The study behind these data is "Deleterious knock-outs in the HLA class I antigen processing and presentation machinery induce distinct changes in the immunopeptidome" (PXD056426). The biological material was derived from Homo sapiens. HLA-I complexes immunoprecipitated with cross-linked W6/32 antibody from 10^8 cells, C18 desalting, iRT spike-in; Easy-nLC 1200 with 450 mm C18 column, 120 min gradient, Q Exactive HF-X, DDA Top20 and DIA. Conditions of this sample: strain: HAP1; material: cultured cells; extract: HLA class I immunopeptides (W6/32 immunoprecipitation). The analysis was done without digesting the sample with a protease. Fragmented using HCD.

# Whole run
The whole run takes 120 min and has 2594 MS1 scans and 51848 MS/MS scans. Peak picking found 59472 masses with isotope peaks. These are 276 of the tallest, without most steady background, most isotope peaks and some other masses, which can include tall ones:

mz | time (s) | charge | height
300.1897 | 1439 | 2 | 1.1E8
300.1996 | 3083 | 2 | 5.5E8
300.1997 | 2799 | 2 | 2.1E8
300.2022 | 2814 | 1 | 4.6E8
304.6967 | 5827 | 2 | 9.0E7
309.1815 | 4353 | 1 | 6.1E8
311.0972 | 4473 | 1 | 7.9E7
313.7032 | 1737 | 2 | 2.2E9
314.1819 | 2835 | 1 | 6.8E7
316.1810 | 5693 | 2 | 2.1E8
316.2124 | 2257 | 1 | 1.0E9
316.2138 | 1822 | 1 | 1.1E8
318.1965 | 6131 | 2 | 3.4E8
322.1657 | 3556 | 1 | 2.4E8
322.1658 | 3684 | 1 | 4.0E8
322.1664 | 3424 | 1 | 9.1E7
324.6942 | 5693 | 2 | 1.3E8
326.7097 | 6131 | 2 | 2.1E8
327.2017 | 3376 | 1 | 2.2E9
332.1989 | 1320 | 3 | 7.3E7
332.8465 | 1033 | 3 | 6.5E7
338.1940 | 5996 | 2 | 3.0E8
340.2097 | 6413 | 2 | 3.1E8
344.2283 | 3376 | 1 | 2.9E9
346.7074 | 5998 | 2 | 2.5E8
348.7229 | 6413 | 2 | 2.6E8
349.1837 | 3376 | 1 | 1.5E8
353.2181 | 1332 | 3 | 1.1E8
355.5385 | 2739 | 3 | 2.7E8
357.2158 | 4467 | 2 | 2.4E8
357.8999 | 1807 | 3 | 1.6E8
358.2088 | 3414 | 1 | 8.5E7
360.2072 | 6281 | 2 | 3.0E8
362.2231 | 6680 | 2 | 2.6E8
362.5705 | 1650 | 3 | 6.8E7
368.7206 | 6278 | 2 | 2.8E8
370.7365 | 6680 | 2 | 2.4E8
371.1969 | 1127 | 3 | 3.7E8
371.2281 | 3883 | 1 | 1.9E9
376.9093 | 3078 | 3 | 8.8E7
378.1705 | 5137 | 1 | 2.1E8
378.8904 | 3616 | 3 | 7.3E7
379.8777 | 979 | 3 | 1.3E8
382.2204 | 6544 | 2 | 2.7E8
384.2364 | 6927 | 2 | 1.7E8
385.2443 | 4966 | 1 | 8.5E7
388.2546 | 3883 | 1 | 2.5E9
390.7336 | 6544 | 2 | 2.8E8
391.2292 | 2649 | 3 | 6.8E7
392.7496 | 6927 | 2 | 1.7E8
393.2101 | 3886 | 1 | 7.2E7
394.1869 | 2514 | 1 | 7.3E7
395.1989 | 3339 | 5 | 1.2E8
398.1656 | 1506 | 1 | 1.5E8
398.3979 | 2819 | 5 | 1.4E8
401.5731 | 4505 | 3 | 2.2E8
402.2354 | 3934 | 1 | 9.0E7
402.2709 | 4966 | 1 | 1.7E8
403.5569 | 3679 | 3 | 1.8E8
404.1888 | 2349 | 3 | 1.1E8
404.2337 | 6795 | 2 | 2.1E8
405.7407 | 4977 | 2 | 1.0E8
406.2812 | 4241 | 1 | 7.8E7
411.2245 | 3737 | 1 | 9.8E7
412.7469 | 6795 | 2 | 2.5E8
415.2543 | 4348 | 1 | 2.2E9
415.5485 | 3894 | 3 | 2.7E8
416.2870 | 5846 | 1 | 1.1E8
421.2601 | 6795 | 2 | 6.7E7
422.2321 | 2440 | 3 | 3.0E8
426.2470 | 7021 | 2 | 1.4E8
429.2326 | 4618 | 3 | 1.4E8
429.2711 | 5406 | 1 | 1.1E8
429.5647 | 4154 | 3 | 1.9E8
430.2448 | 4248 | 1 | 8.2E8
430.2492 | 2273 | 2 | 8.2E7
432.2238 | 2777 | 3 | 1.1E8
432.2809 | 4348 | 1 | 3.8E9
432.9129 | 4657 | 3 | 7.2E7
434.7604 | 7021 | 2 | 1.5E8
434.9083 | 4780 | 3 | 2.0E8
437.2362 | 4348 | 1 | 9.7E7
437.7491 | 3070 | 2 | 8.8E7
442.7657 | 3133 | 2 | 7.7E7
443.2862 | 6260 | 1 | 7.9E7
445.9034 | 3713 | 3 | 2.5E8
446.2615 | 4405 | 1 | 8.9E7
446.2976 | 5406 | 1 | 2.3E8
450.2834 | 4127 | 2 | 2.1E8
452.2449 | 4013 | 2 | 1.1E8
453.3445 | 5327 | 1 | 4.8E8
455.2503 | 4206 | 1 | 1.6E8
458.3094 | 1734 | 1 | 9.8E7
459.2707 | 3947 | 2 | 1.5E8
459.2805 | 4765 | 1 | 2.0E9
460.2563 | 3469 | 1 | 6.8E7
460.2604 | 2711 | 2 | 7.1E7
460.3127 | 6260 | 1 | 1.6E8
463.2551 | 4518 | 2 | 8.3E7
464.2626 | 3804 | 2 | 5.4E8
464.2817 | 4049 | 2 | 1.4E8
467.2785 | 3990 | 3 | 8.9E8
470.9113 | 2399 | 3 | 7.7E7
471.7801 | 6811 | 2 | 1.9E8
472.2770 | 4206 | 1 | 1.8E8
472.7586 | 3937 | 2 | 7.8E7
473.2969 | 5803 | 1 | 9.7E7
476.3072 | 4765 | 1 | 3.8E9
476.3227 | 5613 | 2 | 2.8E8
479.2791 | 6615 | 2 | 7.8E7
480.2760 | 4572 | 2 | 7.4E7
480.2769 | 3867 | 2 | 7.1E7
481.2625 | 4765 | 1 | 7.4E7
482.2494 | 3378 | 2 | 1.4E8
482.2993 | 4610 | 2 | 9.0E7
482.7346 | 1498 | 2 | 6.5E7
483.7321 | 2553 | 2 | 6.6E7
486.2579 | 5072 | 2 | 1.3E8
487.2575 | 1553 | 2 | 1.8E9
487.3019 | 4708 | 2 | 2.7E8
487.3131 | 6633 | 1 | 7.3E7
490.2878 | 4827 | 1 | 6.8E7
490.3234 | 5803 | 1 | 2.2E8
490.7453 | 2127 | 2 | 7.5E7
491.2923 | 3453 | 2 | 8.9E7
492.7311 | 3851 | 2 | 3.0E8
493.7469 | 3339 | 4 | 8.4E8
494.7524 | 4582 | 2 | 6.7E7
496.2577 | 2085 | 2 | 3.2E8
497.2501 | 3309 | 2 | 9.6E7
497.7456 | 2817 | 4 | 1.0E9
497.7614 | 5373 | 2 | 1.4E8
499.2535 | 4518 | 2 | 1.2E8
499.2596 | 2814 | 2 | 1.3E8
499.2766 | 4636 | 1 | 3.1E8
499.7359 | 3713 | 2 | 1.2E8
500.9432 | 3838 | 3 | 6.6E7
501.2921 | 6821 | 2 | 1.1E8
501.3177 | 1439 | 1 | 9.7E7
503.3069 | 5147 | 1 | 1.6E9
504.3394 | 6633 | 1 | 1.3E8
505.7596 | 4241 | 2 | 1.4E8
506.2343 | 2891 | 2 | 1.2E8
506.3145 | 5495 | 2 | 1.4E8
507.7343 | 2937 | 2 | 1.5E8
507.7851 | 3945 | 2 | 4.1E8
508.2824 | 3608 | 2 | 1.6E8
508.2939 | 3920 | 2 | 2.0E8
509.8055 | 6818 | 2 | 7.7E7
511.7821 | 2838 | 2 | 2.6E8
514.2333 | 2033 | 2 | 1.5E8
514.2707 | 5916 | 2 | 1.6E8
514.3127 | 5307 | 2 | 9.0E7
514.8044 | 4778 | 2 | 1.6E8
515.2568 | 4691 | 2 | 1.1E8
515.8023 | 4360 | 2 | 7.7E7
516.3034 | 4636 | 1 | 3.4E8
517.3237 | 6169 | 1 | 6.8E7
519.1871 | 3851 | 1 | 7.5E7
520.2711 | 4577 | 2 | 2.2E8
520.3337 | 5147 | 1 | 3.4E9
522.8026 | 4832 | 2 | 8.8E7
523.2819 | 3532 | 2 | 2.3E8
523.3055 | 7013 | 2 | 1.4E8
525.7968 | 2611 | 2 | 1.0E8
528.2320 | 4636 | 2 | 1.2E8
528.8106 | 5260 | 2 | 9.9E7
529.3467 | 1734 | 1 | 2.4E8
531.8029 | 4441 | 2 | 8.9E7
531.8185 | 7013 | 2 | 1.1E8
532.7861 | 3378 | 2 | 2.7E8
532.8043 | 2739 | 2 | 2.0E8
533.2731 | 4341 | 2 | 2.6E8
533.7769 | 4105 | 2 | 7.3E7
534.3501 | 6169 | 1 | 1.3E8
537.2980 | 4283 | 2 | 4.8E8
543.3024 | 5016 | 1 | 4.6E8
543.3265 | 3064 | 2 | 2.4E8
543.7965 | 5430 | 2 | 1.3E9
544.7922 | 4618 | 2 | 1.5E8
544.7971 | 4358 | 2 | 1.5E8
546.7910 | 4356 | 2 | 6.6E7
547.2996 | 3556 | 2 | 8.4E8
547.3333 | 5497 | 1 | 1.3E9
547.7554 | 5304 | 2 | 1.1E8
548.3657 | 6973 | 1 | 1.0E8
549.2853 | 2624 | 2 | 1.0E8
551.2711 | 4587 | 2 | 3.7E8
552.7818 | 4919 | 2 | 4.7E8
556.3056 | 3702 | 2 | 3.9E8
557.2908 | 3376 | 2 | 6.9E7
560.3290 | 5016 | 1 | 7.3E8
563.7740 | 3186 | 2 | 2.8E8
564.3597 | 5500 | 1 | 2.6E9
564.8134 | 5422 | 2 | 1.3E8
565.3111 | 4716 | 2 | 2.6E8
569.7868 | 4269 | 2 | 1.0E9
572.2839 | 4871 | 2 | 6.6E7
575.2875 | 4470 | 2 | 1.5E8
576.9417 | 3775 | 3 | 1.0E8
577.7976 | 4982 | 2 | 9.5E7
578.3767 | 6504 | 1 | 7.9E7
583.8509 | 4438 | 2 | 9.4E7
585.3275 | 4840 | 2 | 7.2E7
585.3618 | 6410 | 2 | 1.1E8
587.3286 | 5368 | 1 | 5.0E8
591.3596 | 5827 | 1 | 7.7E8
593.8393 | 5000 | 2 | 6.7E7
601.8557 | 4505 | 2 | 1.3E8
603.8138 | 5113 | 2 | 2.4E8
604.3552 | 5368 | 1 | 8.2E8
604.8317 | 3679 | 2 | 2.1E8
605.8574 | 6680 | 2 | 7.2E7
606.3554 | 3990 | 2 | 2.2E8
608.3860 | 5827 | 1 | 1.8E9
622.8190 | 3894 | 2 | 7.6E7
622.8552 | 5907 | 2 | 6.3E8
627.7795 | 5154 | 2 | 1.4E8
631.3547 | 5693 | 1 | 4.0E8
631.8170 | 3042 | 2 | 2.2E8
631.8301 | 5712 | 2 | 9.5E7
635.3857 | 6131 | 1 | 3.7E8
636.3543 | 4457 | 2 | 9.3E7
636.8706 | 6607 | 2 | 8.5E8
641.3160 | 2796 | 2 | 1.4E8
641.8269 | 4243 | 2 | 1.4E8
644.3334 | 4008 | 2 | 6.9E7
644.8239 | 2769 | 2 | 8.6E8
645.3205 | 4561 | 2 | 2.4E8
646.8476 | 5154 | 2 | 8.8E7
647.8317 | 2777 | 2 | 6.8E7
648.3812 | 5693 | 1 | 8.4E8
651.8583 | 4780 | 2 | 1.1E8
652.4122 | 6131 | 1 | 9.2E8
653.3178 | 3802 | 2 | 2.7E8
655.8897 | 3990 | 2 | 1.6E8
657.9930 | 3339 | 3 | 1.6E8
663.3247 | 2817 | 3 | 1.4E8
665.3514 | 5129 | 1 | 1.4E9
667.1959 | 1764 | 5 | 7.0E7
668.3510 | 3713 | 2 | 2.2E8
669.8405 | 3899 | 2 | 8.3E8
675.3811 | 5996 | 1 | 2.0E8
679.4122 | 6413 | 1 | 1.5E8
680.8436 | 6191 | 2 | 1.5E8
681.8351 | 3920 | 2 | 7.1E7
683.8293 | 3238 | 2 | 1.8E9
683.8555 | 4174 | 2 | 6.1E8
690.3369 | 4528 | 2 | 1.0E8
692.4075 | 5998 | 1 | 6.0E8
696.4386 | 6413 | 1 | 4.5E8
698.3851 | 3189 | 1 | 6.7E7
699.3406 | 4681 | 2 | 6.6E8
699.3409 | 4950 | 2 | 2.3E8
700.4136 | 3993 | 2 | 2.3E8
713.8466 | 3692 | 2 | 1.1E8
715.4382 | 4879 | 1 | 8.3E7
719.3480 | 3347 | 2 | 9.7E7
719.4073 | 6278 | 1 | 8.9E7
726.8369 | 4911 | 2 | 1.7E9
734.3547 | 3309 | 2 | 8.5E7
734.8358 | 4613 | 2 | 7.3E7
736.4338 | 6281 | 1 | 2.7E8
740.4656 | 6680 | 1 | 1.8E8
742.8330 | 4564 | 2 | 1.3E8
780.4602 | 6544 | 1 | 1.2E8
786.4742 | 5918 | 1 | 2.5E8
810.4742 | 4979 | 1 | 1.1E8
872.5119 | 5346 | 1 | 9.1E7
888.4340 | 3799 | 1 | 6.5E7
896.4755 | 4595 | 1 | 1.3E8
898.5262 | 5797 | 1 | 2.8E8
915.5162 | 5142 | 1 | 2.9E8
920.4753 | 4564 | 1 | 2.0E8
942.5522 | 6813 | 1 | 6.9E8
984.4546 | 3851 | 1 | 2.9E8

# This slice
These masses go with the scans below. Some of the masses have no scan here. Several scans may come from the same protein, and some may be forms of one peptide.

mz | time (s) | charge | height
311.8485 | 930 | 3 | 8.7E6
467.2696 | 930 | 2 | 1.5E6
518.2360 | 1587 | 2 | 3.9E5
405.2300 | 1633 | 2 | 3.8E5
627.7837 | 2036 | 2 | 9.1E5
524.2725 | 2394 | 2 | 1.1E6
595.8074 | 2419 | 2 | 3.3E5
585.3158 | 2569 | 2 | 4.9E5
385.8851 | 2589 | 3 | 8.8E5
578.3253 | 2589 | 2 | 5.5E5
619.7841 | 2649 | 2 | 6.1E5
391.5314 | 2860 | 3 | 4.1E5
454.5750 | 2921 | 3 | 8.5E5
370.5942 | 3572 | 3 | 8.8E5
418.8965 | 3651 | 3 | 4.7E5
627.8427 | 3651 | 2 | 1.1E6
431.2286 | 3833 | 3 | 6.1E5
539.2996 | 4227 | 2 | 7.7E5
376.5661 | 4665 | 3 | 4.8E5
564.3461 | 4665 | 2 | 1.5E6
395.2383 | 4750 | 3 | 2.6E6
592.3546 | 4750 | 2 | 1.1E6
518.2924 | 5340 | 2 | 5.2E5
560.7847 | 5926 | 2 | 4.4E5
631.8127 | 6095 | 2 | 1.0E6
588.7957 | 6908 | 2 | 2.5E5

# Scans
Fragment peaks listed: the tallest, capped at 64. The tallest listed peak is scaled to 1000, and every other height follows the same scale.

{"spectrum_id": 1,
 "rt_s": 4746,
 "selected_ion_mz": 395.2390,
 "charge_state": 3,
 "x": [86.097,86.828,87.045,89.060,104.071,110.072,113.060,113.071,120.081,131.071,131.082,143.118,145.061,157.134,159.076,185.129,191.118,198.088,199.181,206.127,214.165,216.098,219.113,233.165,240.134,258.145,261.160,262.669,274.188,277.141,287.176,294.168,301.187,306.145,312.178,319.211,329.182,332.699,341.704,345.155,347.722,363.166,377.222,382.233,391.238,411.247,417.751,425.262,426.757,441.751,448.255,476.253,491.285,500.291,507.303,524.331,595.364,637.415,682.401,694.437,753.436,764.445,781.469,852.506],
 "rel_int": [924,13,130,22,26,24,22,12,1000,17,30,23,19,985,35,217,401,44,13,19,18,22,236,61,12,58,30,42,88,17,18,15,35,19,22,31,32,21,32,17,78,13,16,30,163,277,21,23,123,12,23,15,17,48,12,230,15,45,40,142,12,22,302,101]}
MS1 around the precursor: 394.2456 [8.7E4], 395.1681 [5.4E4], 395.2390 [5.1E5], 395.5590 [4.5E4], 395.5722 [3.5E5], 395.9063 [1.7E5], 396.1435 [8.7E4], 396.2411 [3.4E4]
Leading candidate: ALFASGLIHRV (almost certain, 99%)
Peaks accounted for:
imm. F: 120.081
a(2): 157.134
imm. L/I: 86.097
int(FA-28): 191.118
y(7): 781.469
y(3): 411.247
int(FA): 219.113
y(4): 524.331
b(2): 185.129
y(7)^2+: 391.238
y(6): 694.437
y(8)^2+: 426.757
y(8): 852.506
y(2): 274.188
y(6)^2+: 347.722
int(LF-28): 233.165
int(SGL): 258.145
y(9)^2+: 500.291
y(5): 637.415
int(ASG-18): 198.088
y(4)^2+: 262.669
int(AS): 159.076
int(ASGL): 329.182
y(5)^2+: 319.211
y(7)-18^2+: 382.233
int(AS-28): 131.082
int(LF): 261.160
imm. H: 110.072
int(ASG): 216.098
y(7)-17: 764.445
y(8)-18^2+: 417.751
int(FAS): 306.145
int(SG): 145.061
y(3)^2+: 206.127
y(9)-18^2+: 491.285
int(HR): 294.168
int(FASG): 363.166
int(SGL-18): 240.134
y(4)-17: 507.303

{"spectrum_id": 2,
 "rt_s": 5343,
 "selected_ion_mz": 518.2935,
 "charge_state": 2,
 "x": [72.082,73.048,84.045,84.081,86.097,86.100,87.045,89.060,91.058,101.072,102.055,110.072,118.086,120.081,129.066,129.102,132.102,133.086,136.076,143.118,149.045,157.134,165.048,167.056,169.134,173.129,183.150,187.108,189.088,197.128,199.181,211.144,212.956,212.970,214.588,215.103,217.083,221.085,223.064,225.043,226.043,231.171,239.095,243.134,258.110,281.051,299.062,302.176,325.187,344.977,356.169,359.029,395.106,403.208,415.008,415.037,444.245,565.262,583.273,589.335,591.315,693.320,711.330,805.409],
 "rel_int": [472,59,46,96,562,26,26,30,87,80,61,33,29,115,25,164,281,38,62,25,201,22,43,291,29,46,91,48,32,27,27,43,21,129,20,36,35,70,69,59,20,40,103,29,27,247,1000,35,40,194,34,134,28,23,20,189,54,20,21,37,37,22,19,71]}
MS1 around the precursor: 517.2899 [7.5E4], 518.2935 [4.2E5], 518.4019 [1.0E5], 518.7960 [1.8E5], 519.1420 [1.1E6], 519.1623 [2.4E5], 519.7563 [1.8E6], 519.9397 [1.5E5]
Leading candidate: SEKVFVDVL (more likely than not, 65%)
Peaks accounted for:
imm. L/I: 86.097
imm. V: 72.082
y(1): 132.102
imm. F: 120.081
imm. K-17: 84.081
b(7): 805.409
imm. E: 102.055
b(4): 444.245
imm. E-18: 84.045
y(2): 231.171
b(5): 591.315
b(2): 217.083
a(2): 189.088
b(7)^2+: 403.208

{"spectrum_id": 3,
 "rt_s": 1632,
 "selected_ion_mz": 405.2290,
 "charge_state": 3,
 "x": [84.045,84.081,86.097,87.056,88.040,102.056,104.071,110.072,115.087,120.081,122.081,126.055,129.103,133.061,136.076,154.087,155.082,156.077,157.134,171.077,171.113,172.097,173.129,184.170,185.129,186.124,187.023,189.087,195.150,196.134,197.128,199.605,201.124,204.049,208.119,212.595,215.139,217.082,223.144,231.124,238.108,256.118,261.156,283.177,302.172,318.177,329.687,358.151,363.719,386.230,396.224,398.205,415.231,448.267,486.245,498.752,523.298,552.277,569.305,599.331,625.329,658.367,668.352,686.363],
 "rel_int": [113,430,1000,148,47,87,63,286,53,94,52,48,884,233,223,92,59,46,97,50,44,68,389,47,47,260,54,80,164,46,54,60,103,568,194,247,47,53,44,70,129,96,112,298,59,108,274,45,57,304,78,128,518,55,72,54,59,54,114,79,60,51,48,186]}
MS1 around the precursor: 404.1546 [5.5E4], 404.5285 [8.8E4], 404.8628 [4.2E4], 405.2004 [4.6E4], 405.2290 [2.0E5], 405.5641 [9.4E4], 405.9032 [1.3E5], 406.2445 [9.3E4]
Leading candidate: SLKHGYIPGKN (almost certain, 99%)
Peaks accounted for:
imm. L/I: 86.097
y(4): 415.231
imm. K-17: 84.081
a(2): 173.129
int(PGK): 283.177
imm. H: 110.072
y(1): 133.061
imm. Y: 136.076
y(4)^2+: 208.119
b(6): 686.363
imm. N: 87.056
y(4)-17: 398.205
y(2): 261.156
y(3): 318.177
b(2): 201.124
int(KHGY): 486.245
y(4)-17^2+: 199.605
b(5): 523.298
b(4)-18: 448.267
a(6): 658.367
b(6)-18: 668.352
int(HGY): 358.151

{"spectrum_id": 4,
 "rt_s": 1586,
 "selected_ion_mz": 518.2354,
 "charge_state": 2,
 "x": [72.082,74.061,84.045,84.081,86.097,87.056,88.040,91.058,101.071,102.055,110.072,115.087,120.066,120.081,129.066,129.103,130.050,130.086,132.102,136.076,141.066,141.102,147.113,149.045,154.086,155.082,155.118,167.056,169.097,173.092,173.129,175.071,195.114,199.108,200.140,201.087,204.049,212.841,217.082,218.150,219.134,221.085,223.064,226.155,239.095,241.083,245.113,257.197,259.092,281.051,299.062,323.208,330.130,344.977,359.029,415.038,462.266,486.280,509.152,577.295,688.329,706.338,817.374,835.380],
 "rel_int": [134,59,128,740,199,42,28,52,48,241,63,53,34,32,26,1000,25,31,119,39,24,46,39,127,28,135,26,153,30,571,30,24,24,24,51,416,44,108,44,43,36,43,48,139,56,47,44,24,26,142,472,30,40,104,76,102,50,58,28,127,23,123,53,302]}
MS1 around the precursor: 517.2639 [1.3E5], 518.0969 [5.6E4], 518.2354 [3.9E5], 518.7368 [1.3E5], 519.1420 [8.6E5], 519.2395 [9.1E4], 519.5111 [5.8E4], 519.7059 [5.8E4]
Leading candidate: AEEEDRSSL (almost certain, 99%)
Peaks accounted for:
a(2): 173.092
b(2): 201.087
y(7): 835.380
imm. E: 102.055
imm. L/I: 86.097
imm. E-18: 84.045
y(5): 577.295
y(6): 706.338
y(1): 132.102
y(7)-18: 817.374
y(4): 462.266
b(3): 330.130
y(2): 219.134
imm. D: 88.040
y(6)-18: 688.329

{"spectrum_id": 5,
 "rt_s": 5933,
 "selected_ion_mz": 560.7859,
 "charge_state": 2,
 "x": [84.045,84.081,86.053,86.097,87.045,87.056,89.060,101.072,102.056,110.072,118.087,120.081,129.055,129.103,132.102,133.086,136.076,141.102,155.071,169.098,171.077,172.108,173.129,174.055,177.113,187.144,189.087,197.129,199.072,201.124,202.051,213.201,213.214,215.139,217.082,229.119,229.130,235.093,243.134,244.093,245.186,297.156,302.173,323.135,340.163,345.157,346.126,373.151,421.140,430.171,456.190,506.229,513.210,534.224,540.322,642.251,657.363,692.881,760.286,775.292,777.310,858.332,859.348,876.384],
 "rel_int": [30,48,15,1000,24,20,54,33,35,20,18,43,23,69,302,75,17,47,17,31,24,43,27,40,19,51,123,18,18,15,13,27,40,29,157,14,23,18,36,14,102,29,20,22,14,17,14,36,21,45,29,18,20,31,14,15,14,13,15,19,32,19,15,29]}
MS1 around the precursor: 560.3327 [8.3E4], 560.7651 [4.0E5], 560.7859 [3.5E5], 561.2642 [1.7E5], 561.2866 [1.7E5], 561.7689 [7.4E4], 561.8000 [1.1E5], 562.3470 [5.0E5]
Leading candidate: SEM(ox)GIENVIL (almost certain, 99%)
Peaks accounted for:
imm. L/I: 86.097
y(1): 132.102
b(2): 217.082
a(2): 189.087
y(2): 245.186
int(IE): 243.134
imm. E: 102.056
b(7): 777.310
b(5): 534.224
imm. E-18: 84.045
b(8): 876.384
int(IE-28): 215.139
b(4): 421.140
imm. N: 87.056
b(2)-18: 199.072
a(5): 506.229
b(8)-17: 859.348
b(7)-17: 760.286
int(EN): 244.093

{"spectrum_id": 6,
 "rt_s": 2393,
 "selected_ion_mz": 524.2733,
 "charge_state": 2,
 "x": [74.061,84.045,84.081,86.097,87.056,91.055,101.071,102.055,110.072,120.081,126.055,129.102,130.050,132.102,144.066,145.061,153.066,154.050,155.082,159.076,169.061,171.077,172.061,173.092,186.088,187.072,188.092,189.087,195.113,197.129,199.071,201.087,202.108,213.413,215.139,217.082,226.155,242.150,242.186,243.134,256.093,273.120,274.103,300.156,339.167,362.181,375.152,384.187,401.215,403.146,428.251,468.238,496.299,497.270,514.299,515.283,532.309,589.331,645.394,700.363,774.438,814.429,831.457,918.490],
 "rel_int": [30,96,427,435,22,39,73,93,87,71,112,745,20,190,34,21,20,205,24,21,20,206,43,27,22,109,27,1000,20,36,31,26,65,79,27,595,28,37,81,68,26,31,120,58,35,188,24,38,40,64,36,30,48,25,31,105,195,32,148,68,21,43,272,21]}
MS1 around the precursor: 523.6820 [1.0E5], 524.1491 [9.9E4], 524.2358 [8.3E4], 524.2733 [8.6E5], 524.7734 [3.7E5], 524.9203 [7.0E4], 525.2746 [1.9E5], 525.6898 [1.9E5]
Leading candidate: SEGEIKSGQL (almost certain, 99%)
Peaks accounted for:
a(2): 189.087
b(2): 217.082
imm. L/I: 86.097
imm. K-17: 84.081
y(8): 831.457
y(5): 532.309
y(1): 132.102
y(6): 645.394
b(3): 274.103
int(EG): 187.072
y(5)-17: 515.283
imm. E-18: 84.045
imm. E: 102.055
int(IK): 242.186
imm. Q: 101.071
y(2)-17: 243.134
b(4): 403.146
y(3)-17: 300.156
y(8)-17: 814.429
int(KSGQ): 401.215
y(2)-18: 242.150
int(GEIK): 428.251
b(2)-18: 199.071
y(5)-18: 514.299
int(SGQ): 273.120
b(3)-18: 256.093
a(4): 375.152
int(GQ): 186.088
y(7): 774.438
int(EG-28): 159.076
int(SG): 145.061
int(EG-18): 169.061

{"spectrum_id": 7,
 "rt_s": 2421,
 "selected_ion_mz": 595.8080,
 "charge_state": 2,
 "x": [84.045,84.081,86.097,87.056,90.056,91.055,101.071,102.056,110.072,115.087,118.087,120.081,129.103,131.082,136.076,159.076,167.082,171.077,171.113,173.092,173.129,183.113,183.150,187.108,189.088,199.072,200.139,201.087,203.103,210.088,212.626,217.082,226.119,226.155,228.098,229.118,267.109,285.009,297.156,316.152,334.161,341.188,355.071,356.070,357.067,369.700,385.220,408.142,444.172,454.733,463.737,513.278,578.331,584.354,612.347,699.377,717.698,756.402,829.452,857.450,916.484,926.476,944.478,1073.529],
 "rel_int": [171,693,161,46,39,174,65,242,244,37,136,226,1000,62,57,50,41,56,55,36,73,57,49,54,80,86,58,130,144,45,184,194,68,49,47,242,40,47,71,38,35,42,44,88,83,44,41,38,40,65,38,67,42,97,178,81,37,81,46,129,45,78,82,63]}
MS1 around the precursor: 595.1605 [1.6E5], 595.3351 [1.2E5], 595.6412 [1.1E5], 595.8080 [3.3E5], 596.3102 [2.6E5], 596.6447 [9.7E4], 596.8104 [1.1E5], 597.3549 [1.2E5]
Leading candidate: REVQVSGTSEV (almost certain, 99%)
Peaks accounted for:
imm. E: 102.056
y(2)-18: 229.118
b(5): 612.347
imm. E-18: 84.045
y(1): 118.087
b(8): 857.450
a(5): 584.354
b(9): 944.478
b(6): 699.377
b(7): 756.402
b(9)-18: 926.476
b(4): 513.278
imm. Q: 101.071
b(10): 1073.529
a(8): 829.452
a(9): 916.484
b(7)-18^2+: 369.700
b(6)-18^2+: 341.188
b(3): 385.220
y(3)-18: 316.152
b(9)-18^2+: 463.737
y(3): 334.161

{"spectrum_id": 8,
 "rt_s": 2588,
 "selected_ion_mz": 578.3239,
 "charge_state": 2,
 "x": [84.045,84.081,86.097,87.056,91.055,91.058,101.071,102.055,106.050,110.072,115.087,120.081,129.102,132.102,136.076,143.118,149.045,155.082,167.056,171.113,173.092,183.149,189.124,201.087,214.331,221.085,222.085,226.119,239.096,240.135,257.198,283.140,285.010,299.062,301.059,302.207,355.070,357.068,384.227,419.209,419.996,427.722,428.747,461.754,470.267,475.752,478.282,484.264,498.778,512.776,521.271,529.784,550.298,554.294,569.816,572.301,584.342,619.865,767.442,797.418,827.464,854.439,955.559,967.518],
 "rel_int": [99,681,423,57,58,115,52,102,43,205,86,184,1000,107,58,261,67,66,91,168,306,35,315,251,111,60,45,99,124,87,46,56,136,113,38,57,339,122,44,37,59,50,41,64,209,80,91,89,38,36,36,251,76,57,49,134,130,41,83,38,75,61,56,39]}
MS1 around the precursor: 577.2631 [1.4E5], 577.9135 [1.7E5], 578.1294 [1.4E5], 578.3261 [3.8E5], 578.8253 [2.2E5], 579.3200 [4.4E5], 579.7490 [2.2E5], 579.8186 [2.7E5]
Leading candidate: AEKKDPQGLGL (almost certain, 99%)
Peaks accounted for:
imm. K-17: 84.081
imm. L/I: 86.097
y(2): 189.124
a(2): 173.092
b(2): 201.087
y(2)-18: 171.113
b(5): 572.301
y(6): 584.342
y(1): 132.102
imm. E: 102.055
imm. E-18: 84.045
y(9)^2+: 478.282
b(9)^2+: 484.264
b(9)-17^2+: 475.752
y(8): 827.464
b(8): 854.439
b(5)-18: 554.294
y(3): 302.207
y(9): 955.559
int(PQG): 283.140
imm. Q: 101.071
b(8)^2+: 427.722
b(9): 967.518
b(7): 797.418
b(8)-17^2+: 419.209
b(10)^2+: 512.776

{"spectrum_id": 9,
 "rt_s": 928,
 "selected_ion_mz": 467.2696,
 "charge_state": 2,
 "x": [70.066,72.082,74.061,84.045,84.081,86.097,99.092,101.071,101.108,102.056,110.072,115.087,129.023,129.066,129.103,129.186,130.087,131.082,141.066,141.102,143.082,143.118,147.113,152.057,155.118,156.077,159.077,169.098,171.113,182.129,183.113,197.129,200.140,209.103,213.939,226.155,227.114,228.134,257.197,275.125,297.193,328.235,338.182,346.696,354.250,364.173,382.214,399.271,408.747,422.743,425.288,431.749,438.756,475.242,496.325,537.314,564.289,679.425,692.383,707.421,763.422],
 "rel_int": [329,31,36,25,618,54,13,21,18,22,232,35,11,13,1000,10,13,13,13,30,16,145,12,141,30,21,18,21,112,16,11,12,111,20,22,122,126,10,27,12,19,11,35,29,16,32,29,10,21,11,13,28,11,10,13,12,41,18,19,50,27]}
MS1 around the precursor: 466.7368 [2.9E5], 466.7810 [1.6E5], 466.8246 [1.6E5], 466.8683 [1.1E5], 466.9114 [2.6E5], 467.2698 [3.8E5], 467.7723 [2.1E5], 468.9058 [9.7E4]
Leading candidate: GLAKSIHHA (almost certain, 99%)
Peaks accounted for:
imm. K-17: 84.081
imm. H: 110.072
a(2): 143.118
y(2): 227.114
b(2): 171.113
imm. L/I: 86.097
b(7): 707.421
y(5): 564.289
y(6)-17^2+: 338.182
y(3): 364.173
y(6)^2+: 346.696
y(7)^2+: 382.214
y(7): 763.422
y(2)-18: 209.103
y(6): 692.383
imm. K: 101.108
a(7): 679.425
b(8)^2+: 422.743
y(8)^2+: 438.756
int(SIHH): 475.242

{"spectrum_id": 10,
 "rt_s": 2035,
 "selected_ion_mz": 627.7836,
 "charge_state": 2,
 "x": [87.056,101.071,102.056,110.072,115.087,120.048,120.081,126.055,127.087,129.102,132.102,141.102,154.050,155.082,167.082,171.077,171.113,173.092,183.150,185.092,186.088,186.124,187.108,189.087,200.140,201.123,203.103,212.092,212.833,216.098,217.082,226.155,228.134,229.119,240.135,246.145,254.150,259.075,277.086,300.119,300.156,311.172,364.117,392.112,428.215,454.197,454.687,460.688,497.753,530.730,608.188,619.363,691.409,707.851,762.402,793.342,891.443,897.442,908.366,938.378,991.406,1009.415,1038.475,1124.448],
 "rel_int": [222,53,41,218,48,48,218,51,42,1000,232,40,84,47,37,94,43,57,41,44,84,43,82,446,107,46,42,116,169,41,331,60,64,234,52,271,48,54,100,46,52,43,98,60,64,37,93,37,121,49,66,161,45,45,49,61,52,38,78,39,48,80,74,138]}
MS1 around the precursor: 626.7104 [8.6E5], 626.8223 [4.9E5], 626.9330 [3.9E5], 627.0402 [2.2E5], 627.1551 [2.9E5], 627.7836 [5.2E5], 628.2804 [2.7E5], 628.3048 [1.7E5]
Leading candidate: SEM(ox)EDKTTANL (almost certain, 99%)
Peaks accounted for:
a(2): 189.087
b(2): 217.082
y(2): 246.145
y(2)-17: 229.119
y(1): 132.102
imm. N: 87.056
b(3): 364.117
b(9): 1009.415
y(9): 1038.475
b(5): 608.188
y(2)-18: 228.134
int(M(ox)ED): 392.112
y(3)-17: 300.156
y(8): 891.443
y(7): 762.402
b(9)-18: 991.406
b(3)-64: 300.119
imm. E: 102.056
b(8): 938.378
b(8)-18^2+: 460.688

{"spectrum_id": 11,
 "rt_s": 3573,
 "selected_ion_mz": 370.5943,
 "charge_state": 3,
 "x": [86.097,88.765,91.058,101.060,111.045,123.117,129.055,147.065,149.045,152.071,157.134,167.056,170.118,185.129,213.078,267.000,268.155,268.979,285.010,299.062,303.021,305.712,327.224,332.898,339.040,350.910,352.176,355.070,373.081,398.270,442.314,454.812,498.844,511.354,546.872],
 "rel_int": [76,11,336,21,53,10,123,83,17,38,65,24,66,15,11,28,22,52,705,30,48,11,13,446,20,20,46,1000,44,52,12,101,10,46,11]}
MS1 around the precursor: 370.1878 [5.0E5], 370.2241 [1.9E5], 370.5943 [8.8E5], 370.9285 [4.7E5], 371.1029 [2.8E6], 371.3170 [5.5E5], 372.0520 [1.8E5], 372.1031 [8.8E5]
Leading candidate: ALLRRLVRI (more likely than not, 80%)
Peaks accounted for:
y(7)-17^2+: 454.812
imm. L/I: 86.097
a(2): 157.134
y(6)-17^2+: 398.270
y(8)-17^2+: 511.354
b(2): 185.129
b(5)^2+: 305.712

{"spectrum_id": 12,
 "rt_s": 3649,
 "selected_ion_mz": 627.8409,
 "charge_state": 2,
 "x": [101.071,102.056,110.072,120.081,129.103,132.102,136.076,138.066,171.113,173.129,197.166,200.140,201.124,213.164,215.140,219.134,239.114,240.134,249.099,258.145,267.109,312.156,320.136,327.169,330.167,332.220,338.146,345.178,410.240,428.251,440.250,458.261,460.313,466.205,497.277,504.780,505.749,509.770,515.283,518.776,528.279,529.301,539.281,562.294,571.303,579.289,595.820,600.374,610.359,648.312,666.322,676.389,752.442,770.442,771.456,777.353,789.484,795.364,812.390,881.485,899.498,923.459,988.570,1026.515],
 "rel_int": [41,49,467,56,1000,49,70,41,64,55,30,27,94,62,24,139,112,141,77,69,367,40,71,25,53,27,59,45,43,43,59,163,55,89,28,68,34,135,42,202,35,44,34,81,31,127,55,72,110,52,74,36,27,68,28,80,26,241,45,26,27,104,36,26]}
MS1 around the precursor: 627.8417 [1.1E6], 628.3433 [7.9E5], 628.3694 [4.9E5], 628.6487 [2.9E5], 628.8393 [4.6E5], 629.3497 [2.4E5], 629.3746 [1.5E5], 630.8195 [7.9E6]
Leading candidate: HEAQLSEKISL (almost certain, 99%)
Peaks accounted for:
imm. H: 110.072
b(2): 267.109
b(7): 795.364
b(9)^2+: 518.776
int(LSEK): 458.261
int(EK-18): 240.134
y(2): 219.134
b(9)-18^2+: 509.770
b(5): 579.289
a(2): 239.114
b(8): 923.459
y(2)-18: 201.124
b(4): 466.205
b(10)^2+: 562.294
b(7)-18: 777.353
b(2)-18: 249.099
b(6): 666.322
b(3)-18: 320.136
int(EK): 258.145
b(3): 338.146
y(4): 460.313
int(LSE): 330.167
b(6)-18: 648.312
y(1): 132.102
imm. E: 102.056
int(SEK): 345.178
imm. Q: 101.071
int(LSE-18): 312.156
y(9): 988.570
y(6): 676.389
y(7)-18: 771.456
y(3): 332.220
int(SEK-18): 327.169

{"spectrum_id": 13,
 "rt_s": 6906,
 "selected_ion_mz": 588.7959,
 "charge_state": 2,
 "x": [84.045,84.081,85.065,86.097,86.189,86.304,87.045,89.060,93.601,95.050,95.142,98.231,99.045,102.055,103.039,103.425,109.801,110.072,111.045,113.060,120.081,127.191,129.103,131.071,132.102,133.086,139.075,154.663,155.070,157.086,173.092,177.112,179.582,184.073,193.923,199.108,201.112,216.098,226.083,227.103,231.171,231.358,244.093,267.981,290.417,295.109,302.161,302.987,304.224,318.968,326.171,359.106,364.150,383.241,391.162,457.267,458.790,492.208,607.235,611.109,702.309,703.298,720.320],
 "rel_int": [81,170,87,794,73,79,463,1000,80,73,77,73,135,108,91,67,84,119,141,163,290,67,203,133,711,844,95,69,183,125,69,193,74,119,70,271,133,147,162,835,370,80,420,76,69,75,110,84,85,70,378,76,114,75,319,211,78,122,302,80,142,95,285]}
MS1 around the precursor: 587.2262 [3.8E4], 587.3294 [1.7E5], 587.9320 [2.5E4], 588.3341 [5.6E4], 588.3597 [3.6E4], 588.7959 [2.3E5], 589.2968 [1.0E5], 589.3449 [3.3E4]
Leading candidate: NEFTDIPEVL (highly likely, 95%)
Peaks accounted for:
imm. L/I: 86.097
y(1): 132.102
b(2): 244.093
int(DIP): 326.171
y(2): 231.171
b(3): 391.162
b(5): 607.235
imm. F: 120.081
b(6): 720.320
y(4): 457.267
b(2)-18: 226.083
a(2): 216.098
b(6)-18: 702.309
b(4): 492.208
int(FTD): 364.150
imm. E: 102.055
b(6)-17: 703.298
imm. E-18: 84.045

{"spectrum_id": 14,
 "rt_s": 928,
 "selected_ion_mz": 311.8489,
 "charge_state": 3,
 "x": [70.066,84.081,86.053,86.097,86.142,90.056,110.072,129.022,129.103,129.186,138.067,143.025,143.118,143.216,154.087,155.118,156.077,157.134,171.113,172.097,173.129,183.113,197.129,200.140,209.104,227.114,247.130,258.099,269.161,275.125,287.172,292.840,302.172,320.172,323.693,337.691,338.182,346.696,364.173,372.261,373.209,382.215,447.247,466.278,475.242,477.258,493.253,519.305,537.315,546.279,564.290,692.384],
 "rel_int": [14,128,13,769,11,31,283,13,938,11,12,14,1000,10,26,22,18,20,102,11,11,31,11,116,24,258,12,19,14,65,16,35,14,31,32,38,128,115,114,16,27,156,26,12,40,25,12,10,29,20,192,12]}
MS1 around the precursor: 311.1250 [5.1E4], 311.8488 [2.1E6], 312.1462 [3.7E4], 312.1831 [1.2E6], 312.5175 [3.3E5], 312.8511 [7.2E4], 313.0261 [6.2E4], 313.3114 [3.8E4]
Same neutral mass as scan 9, at another charge and at about the same time. Shared peaks include scan 9's b(2), y(2), y(3), y(5), y(6), y(6)^2+ and y(7)^2+.
Leading candidate: GLAKSIHHA (almost certain, 99%)
Peaks accounted for:
a(2): 143.118
imm. L/I: 86.097
imm. H: 110.072
y(2): 227.114
y(5): 564.290
y(7)^2+: 382.215
imm. K-17: 84.081
y(6)-17^2+: 338.182
int(AK): 200.140
y(6)^2+: 346.696
y(3): 364.173
b(2): 171.113
int(HH): 275.125
int(SIHH): 475.242
y(6)-18^2+: 337.691
y(8)^3+: 292.840
y(1): 90.056
y(7)-18^2+: 373.209
y(4): 477.258
y(2)-18: 209.104
y(5)-18: 546.279
int(AKS): 287.172
int(AKS-18): 269.161
y(6): 692.384
int(KSIH): 466.278
int(HH-28): 247.130

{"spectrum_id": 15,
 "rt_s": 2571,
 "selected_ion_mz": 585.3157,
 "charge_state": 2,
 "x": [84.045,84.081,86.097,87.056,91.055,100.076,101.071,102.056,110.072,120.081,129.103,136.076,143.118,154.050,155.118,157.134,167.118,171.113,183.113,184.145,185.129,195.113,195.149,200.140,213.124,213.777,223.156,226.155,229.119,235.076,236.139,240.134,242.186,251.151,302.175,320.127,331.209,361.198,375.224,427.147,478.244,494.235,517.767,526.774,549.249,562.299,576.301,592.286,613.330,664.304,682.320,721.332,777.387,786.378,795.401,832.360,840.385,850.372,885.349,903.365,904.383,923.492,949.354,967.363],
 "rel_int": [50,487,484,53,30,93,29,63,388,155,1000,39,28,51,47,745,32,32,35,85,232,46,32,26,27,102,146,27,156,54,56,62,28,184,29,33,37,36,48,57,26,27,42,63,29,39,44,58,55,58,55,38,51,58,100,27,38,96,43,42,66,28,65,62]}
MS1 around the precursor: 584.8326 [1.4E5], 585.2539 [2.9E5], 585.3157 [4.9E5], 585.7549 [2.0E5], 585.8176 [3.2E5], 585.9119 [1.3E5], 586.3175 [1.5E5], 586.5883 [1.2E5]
Leading candidate: HLQDSTLKEV (almost certain, 99%)
Peaks accounted for:
imm. K-17: 84.081
imm. L/I: 86.097
imm. H: 110.072
b(2): 251.151
y(2)-18: 229.119
a(2): 223.156
b(7): 795.401
y(1)-18: 100.076
b(9)^2+: 526.774
imm. E: 102.056
b(6)-18: 664.304
b(6): 682.320
b(7)-18: 777.387
imm. E-18: 84.045
y(3): 375.224
precursor-18^2+: 576.301
b(9)-18^2+: 517.767
b(3)-18: 361.198
imm. Q: 101.071
b(8): 923.492
b(4): 494.235

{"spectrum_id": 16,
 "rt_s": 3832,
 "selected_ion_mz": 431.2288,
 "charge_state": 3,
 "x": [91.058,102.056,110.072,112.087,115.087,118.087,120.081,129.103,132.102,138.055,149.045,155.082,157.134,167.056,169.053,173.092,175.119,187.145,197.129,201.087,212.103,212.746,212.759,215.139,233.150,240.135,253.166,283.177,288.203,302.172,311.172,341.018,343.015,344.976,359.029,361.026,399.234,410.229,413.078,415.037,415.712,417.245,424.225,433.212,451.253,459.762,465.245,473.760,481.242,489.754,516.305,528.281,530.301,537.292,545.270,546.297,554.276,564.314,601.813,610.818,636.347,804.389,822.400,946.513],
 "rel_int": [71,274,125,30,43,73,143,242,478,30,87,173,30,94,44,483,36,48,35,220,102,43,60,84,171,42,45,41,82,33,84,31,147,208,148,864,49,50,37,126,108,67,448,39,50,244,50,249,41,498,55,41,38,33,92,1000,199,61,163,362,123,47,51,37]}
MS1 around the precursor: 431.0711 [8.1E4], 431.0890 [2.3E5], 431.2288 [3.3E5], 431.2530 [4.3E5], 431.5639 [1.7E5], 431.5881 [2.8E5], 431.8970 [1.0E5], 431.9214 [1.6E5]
Leading candidate: AEIREEFERL (almost certain, 99%)
Peaks accounted for:
y(8)^2+: 546.297
y(7)^2+: 489.754
a(2): 173.092
y(1): 132.102
y(9)^2+: 610.818
imm. E: 102.056
b(2): 201.087
y(9)-18^2+: 601.813
imm. F: 120.081
y(2): 288.203
y(3): 417.245
y(4): 564.314
y(6): 822.400
y(3)-18: 399.234
y(6)-18: 804.389
y(7)-17^2+: 481.242
int(EIRE): 528.281
y(8)-18^2+: 537.292
imm. R-17: 112.087

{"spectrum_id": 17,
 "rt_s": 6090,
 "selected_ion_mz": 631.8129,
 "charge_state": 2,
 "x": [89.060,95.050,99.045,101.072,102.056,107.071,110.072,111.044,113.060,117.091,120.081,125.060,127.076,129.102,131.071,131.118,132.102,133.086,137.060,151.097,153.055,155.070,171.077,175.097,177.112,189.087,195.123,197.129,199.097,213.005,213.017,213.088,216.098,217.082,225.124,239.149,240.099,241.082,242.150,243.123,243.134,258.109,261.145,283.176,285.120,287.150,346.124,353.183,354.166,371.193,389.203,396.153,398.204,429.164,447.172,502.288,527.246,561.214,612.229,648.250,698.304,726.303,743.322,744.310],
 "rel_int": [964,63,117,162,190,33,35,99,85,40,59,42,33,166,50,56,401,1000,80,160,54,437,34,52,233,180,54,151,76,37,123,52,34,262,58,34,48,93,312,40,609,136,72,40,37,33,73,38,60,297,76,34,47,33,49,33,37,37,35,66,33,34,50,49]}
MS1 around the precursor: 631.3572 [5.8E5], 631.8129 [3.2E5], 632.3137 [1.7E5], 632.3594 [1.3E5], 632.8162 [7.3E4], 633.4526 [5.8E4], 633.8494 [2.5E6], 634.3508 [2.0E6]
Leading candidate: SEETNSILQEL (almost certain, 99%)
Peaks accounted for:
y(2)-18: 243.134
y(1): 132.102
y(3)-18: 371.193
b(2): 217.082
imm. E: 102.056
a(2): 189.087
imm. Q: 101.072
y(3): 389.203
b(3): 346.124
y(2): 261.145
b(6): 648.250
b(7)-18: 743.322
b(4): 447.172
b(7)-17: 744.310
b(5): 561.214
y(4): 502.288
b(4)-18: 429.164

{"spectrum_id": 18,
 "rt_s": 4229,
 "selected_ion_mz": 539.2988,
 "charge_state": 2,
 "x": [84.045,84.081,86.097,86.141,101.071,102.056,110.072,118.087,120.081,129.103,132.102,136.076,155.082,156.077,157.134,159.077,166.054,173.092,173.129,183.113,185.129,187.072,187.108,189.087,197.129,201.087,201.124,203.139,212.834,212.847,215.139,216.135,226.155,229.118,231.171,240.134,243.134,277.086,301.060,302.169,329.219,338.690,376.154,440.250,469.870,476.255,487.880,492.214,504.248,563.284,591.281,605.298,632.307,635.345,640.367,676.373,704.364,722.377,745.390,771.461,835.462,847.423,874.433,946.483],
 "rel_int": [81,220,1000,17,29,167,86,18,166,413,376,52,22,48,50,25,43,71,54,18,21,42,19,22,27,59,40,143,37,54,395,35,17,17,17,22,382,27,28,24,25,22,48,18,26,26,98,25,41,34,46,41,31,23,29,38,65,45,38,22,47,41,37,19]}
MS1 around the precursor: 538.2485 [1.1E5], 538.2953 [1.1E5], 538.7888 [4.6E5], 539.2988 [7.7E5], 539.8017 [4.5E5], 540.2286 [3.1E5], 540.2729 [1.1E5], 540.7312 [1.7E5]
Leading candidate: LEISKM(ox)EVL (almost certain, 99%)
Peaks accounted for:
imm. L/I: 86.097
a(2): 215.139
b(2): 243.134
y(1): 132.102
imm. K-17: 84.081
imm. E: 102.056
imm. E-18: 84.045
y(6)-18: 704.364
int(IS-28): 173.129
int(M(ox)EV): 376.154
y(7): 835.462
y(6): 722.377
int(KM(ox)EV): 504.248
b(7): 847.423
int(IS): 201.124
int(SK): 216.135
int(M(ox)E): 277.086
int(ISKM(ox)): 476.255
int(ISK): 329.219
int(SKM(ox)E): 492.214
y(5): 635.345
y(7)-64: 771.461
int(IS-18): 183.113
int(EV): 229.118
y(2): 231.171

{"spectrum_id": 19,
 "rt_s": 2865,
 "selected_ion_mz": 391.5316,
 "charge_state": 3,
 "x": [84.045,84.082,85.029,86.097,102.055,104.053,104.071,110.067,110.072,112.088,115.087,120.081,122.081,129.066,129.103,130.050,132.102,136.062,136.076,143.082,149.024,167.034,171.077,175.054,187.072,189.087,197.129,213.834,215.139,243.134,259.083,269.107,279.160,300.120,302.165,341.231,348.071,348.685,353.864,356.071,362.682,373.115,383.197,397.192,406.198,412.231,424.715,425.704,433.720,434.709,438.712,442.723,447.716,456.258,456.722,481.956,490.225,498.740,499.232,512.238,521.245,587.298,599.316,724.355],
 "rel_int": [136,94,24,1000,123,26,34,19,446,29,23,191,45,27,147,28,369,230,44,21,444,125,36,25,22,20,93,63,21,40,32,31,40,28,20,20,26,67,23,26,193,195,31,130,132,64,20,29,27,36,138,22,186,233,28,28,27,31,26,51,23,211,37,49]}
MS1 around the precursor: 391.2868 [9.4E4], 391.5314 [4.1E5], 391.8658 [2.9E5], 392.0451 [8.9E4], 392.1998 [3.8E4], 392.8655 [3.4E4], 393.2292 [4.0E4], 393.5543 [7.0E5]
Leading candidate: RLADMHSTEI (almost certain, 99%)
Peaks accounted for:
imm. L/I: 86.097
imm. H: 110.072
y(1): 132.102
b(4): 456.258
b(5): 587.298
b(6)^2+: 362.682
b(8)-18^2+: 447.716
imm. E-18: 84.045
b(7)^2+: 406.198
b(7)-18^2+: 397.192
imm. E: 102.055
b(9)-18^2+: 512.238
b(6): 724.355
y(2)-18: 243.134
int(ST-18): 171.077
int(MH): 269.107
imm. R-17: 112.088
b(8)^2+: 456.722
imm. M: 104.053
b(9)^2+: 521.245
int(AD): 187.072
int(ST): 189.087
b(3): 341.231

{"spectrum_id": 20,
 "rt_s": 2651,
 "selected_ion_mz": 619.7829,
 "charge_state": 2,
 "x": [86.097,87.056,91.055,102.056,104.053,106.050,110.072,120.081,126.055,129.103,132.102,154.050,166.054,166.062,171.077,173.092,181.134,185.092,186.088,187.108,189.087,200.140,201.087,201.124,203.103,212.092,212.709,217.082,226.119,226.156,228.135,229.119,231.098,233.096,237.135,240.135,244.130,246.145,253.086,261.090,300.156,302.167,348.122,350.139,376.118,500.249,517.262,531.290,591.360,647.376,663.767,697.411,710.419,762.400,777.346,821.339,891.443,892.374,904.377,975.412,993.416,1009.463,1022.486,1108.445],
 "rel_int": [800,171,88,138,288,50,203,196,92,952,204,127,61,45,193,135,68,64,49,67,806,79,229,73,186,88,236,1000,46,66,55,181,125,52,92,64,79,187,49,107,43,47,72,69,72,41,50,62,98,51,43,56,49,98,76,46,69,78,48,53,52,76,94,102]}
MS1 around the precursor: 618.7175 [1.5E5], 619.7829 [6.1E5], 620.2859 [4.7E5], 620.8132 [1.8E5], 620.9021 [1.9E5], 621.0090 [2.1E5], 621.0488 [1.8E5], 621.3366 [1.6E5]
Compared with scan 10, this peptide measures about 16.00 Da lighter. The peaks in common include that scan's b(2), y(1), y(2), y(7) and y(8). Moved by the same mass: scan 10's b(3) to 348.122, b(9) to 993.416, y(9) to 1022.486.
Leading candidate: SEMEDKTTANL (almost certain, 99%)
Peaks accounted for:
b(2): 217.082
a(2): 189.087
imm. L/I: 86.097
imm. M: 104.053
y(1): 132.102
y(2): 246.145
int(TT): 203.103
y(2)-17: 229.119
imm. N: 87.056
imm. E: 102.056
int(TA): 173.092
int(EM): 261.090
y(7): 762.400
y(9): 1022.486
int(DK): 244.130
int(MED): 376.118
b(3): 348.122
y(8): 891.443
int(TT-18): 185.092
y(2)-18: 228.135
b(9)-18: 975.412
int(EM-28): 233.096
b(9): 993.416
y(6): 647.376
int(AN): 186.088
b(8)-18: 904.377
b(7): 821.339
y(3)-17: 300.156

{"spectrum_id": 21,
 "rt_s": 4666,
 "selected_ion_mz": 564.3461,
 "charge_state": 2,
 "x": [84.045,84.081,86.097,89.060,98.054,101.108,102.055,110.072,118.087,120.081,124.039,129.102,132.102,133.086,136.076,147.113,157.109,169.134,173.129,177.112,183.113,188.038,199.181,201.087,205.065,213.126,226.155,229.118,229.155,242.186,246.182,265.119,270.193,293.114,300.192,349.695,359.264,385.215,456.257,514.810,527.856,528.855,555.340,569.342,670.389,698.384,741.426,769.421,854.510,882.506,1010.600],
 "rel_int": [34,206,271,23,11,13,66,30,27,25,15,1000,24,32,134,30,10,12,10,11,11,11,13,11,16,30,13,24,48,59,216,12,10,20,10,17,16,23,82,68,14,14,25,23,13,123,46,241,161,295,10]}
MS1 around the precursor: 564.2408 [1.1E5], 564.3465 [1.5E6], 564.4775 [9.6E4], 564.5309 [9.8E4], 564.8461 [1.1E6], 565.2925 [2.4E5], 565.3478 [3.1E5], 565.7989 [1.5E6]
Leading candidate: RLADLEALKV (almost certain, 99%)
Peaks accounted for:
b(8): 882.506
imm. L/I: 86.097
b(7): 769.421
y(2): 246.182
imm. K-17: 84.081
a(8): 854.510
b(6): 698.384
b(4): 456.257
imm. E: 102.055
y(2)-17: 229.155
a(7): 741.426
imm. E-18: 84.045
y(1): 118.087
precursor-18^2+: 555.340
b(5): 569.342
b(7)^2+: 385.215
b(6)^2+: 349.695
y(3): 359.264
a(6): 670.389
imm. K: 101.108
b(2): 270.193
b(9): 1010.600

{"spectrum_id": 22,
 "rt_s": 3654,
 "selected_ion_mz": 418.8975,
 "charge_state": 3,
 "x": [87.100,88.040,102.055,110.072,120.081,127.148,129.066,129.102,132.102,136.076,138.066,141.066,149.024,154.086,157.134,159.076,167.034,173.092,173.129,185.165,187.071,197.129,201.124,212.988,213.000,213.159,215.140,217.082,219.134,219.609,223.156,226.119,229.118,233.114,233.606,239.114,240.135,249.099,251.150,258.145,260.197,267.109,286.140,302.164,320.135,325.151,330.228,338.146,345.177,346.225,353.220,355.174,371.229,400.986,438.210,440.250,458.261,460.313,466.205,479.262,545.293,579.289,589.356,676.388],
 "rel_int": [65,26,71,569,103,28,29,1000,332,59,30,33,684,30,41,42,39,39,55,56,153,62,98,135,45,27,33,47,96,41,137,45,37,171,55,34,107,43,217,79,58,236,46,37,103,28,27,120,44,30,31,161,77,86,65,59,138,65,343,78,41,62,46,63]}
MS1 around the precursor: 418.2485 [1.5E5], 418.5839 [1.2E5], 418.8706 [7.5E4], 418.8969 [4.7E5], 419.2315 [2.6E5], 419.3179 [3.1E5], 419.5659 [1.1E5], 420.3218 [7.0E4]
The same neutral mass as scan 12, at another charge and at about the same time. Recurring here: scan 12's b(2), b(3), b(4), b(5), y(1), y(2), y(4) and y(6).
Leading candidate: HEAQLSEKISL (almost certain, 99%)
Peaks accounted for:
imm. H: 110.072
b(4): 466.205
y(1): 132.102
b(2): 267.109
int(LSEK): 458.261
b(3): 338.146
b(3)-18: 320.135
y(2)-18: 201.124
y(2): 219.134
int(EKI): 371.229
imm. E: 102.055
y(4): 460.313
a(4): 438.210
y(6): 676.388
b(5): 579.289
b(4)^2+: 233.606
y(5): 589.356
int(SEK): 345.177
b(2)-18: 249.099
a(2): 239.114
int(EKI-18): 353.220
b(6)-17^2+: 325.151

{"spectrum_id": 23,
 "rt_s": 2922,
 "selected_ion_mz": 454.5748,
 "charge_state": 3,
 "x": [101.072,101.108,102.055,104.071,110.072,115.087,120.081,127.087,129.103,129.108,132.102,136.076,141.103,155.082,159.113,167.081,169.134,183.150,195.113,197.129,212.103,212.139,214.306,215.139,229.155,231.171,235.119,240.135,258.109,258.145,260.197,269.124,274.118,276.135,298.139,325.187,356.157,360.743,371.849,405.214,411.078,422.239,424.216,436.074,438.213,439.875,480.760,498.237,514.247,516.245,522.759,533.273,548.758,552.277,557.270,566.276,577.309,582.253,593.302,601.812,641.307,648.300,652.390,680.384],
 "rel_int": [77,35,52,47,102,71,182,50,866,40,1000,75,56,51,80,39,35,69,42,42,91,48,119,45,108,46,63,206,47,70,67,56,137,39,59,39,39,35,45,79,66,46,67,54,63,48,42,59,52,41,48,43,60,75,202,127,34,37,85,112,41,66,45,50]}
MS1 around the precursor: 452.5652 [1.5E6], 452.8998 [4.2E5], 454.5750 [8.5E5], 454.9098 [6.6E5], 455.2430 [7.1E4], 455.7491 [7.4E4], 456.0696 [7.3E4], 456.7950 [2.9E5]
Leading candidate: KEFQDKGPNSVL (almost certain, 99%)
Peaks accounted for:
y(1): 132.102
b(2)-18: 240.135
b(10)-18^2+: 557.270
imm. F: 120.081
b(10)^2+: 566.276
b(3): 405.214
imm. Q: 101.072
b(2): 258.145
b(5): 648.300
int(GPN): 269.124
imm. E: 102.055
b(9)-17^2+: 514.247
b(9)^2+: 522.759
y(2): 231.171
b(4): 533.273
b(4)-17: 516.245
int(GPNS): 356.157
a(1): 101.108

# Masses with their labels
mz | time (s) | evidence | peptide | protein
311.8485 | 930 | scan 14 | GLAKSIHHA | RPS9
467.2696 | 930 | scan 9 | GLAKSIHHA | RPS9
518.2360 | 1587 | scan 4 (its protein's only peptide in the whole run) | AEEEDRSSL | MEX3C (rests on one peptide)
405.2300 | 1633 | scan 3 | SLKHGYIPGKN | CORO1C
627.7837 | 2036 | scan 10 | SEM(ox)EDKTTANL | YTHDC2
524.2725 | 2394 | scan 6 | SEGEIKSGQL | HLCS
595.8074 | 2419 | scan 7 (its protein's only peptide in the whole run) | REVQVSGTSEV | IRAK1BP1 (rests on one peptide)
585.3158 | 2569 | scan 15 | HLQDSTLKEV | HLCS
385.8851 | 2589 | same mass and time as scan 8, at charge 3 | AEKKDPQGLGL | NUP155
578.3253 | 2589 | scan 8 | AEKKDPQGLGL | NUP155
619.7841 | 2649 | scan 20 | SEMEDKTTANL | YTHDC2
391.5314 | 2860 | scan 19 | RLADMHSTEI | NUP155
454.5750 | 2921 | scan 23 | KEFQDKGPNSVL | HLCS
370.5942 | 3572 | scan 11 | ALLRRLVRI (uncertain) | RPS9, if the peptide is right
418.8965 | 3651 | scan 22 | HEAQLSEKISL | NUP155
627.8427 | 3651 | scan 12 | HEAQLSEKISL | NUP155
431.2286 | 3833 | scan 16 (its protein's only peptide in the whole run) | AEIREEFERL | DNAJC11 (rests on one peptide)
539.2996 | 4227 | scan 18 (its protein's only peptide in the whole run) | LEISKM(ox)EVL | MAGEF1 (rests on one peptide)
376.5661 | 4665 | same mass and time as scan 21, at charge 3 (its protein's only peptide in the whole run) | RLADLEALKV | RNASEH2A (rests on one peptide)
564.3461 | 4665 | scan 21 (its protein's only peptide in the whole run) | RLADLEALKV | RNASEH2A (rests on one peptide)
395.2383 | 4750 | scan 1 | ALFASGLIHRV | KRTCAP2
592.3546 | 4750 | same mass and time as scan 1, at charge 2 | ALFASGLIHRV | KRTCAP2
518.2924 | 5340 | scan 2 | SEKVFVDVL (uncertain) | FGD6, if the peptide is right
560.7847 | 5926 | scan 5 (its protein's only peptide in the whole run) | SEM(ox)GIENVIL | OGDHL (rests on one peptide)
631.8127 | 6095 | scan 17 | SEETNSILQEL | PHLPP1
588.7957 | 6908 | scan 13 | NEFTDIPEVL | PHLPP1

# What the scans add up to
- Scans 6, 15 and 23: 3 peptides of Biotin--protein ligase (HLCS, P50747). These scans cover residues 20-29, 409-418 and 649-660 of its 726 residues.
- Scans 8, 12, 19 and 22: 3 peptides of Nuclear pore complex protein Nup155 (NUP155, O75694). These scans cover residues 768-778, 937-947 and 1100-1109 of its 1391 residues.
- Scans 13 and 17: 2 peptides of PH domain leucine-rich repeat-containing protein phosphatase 1 (PHLPP1, O60346). These scans cover residues 770-779 and 1007-1017 of its 1717 residues.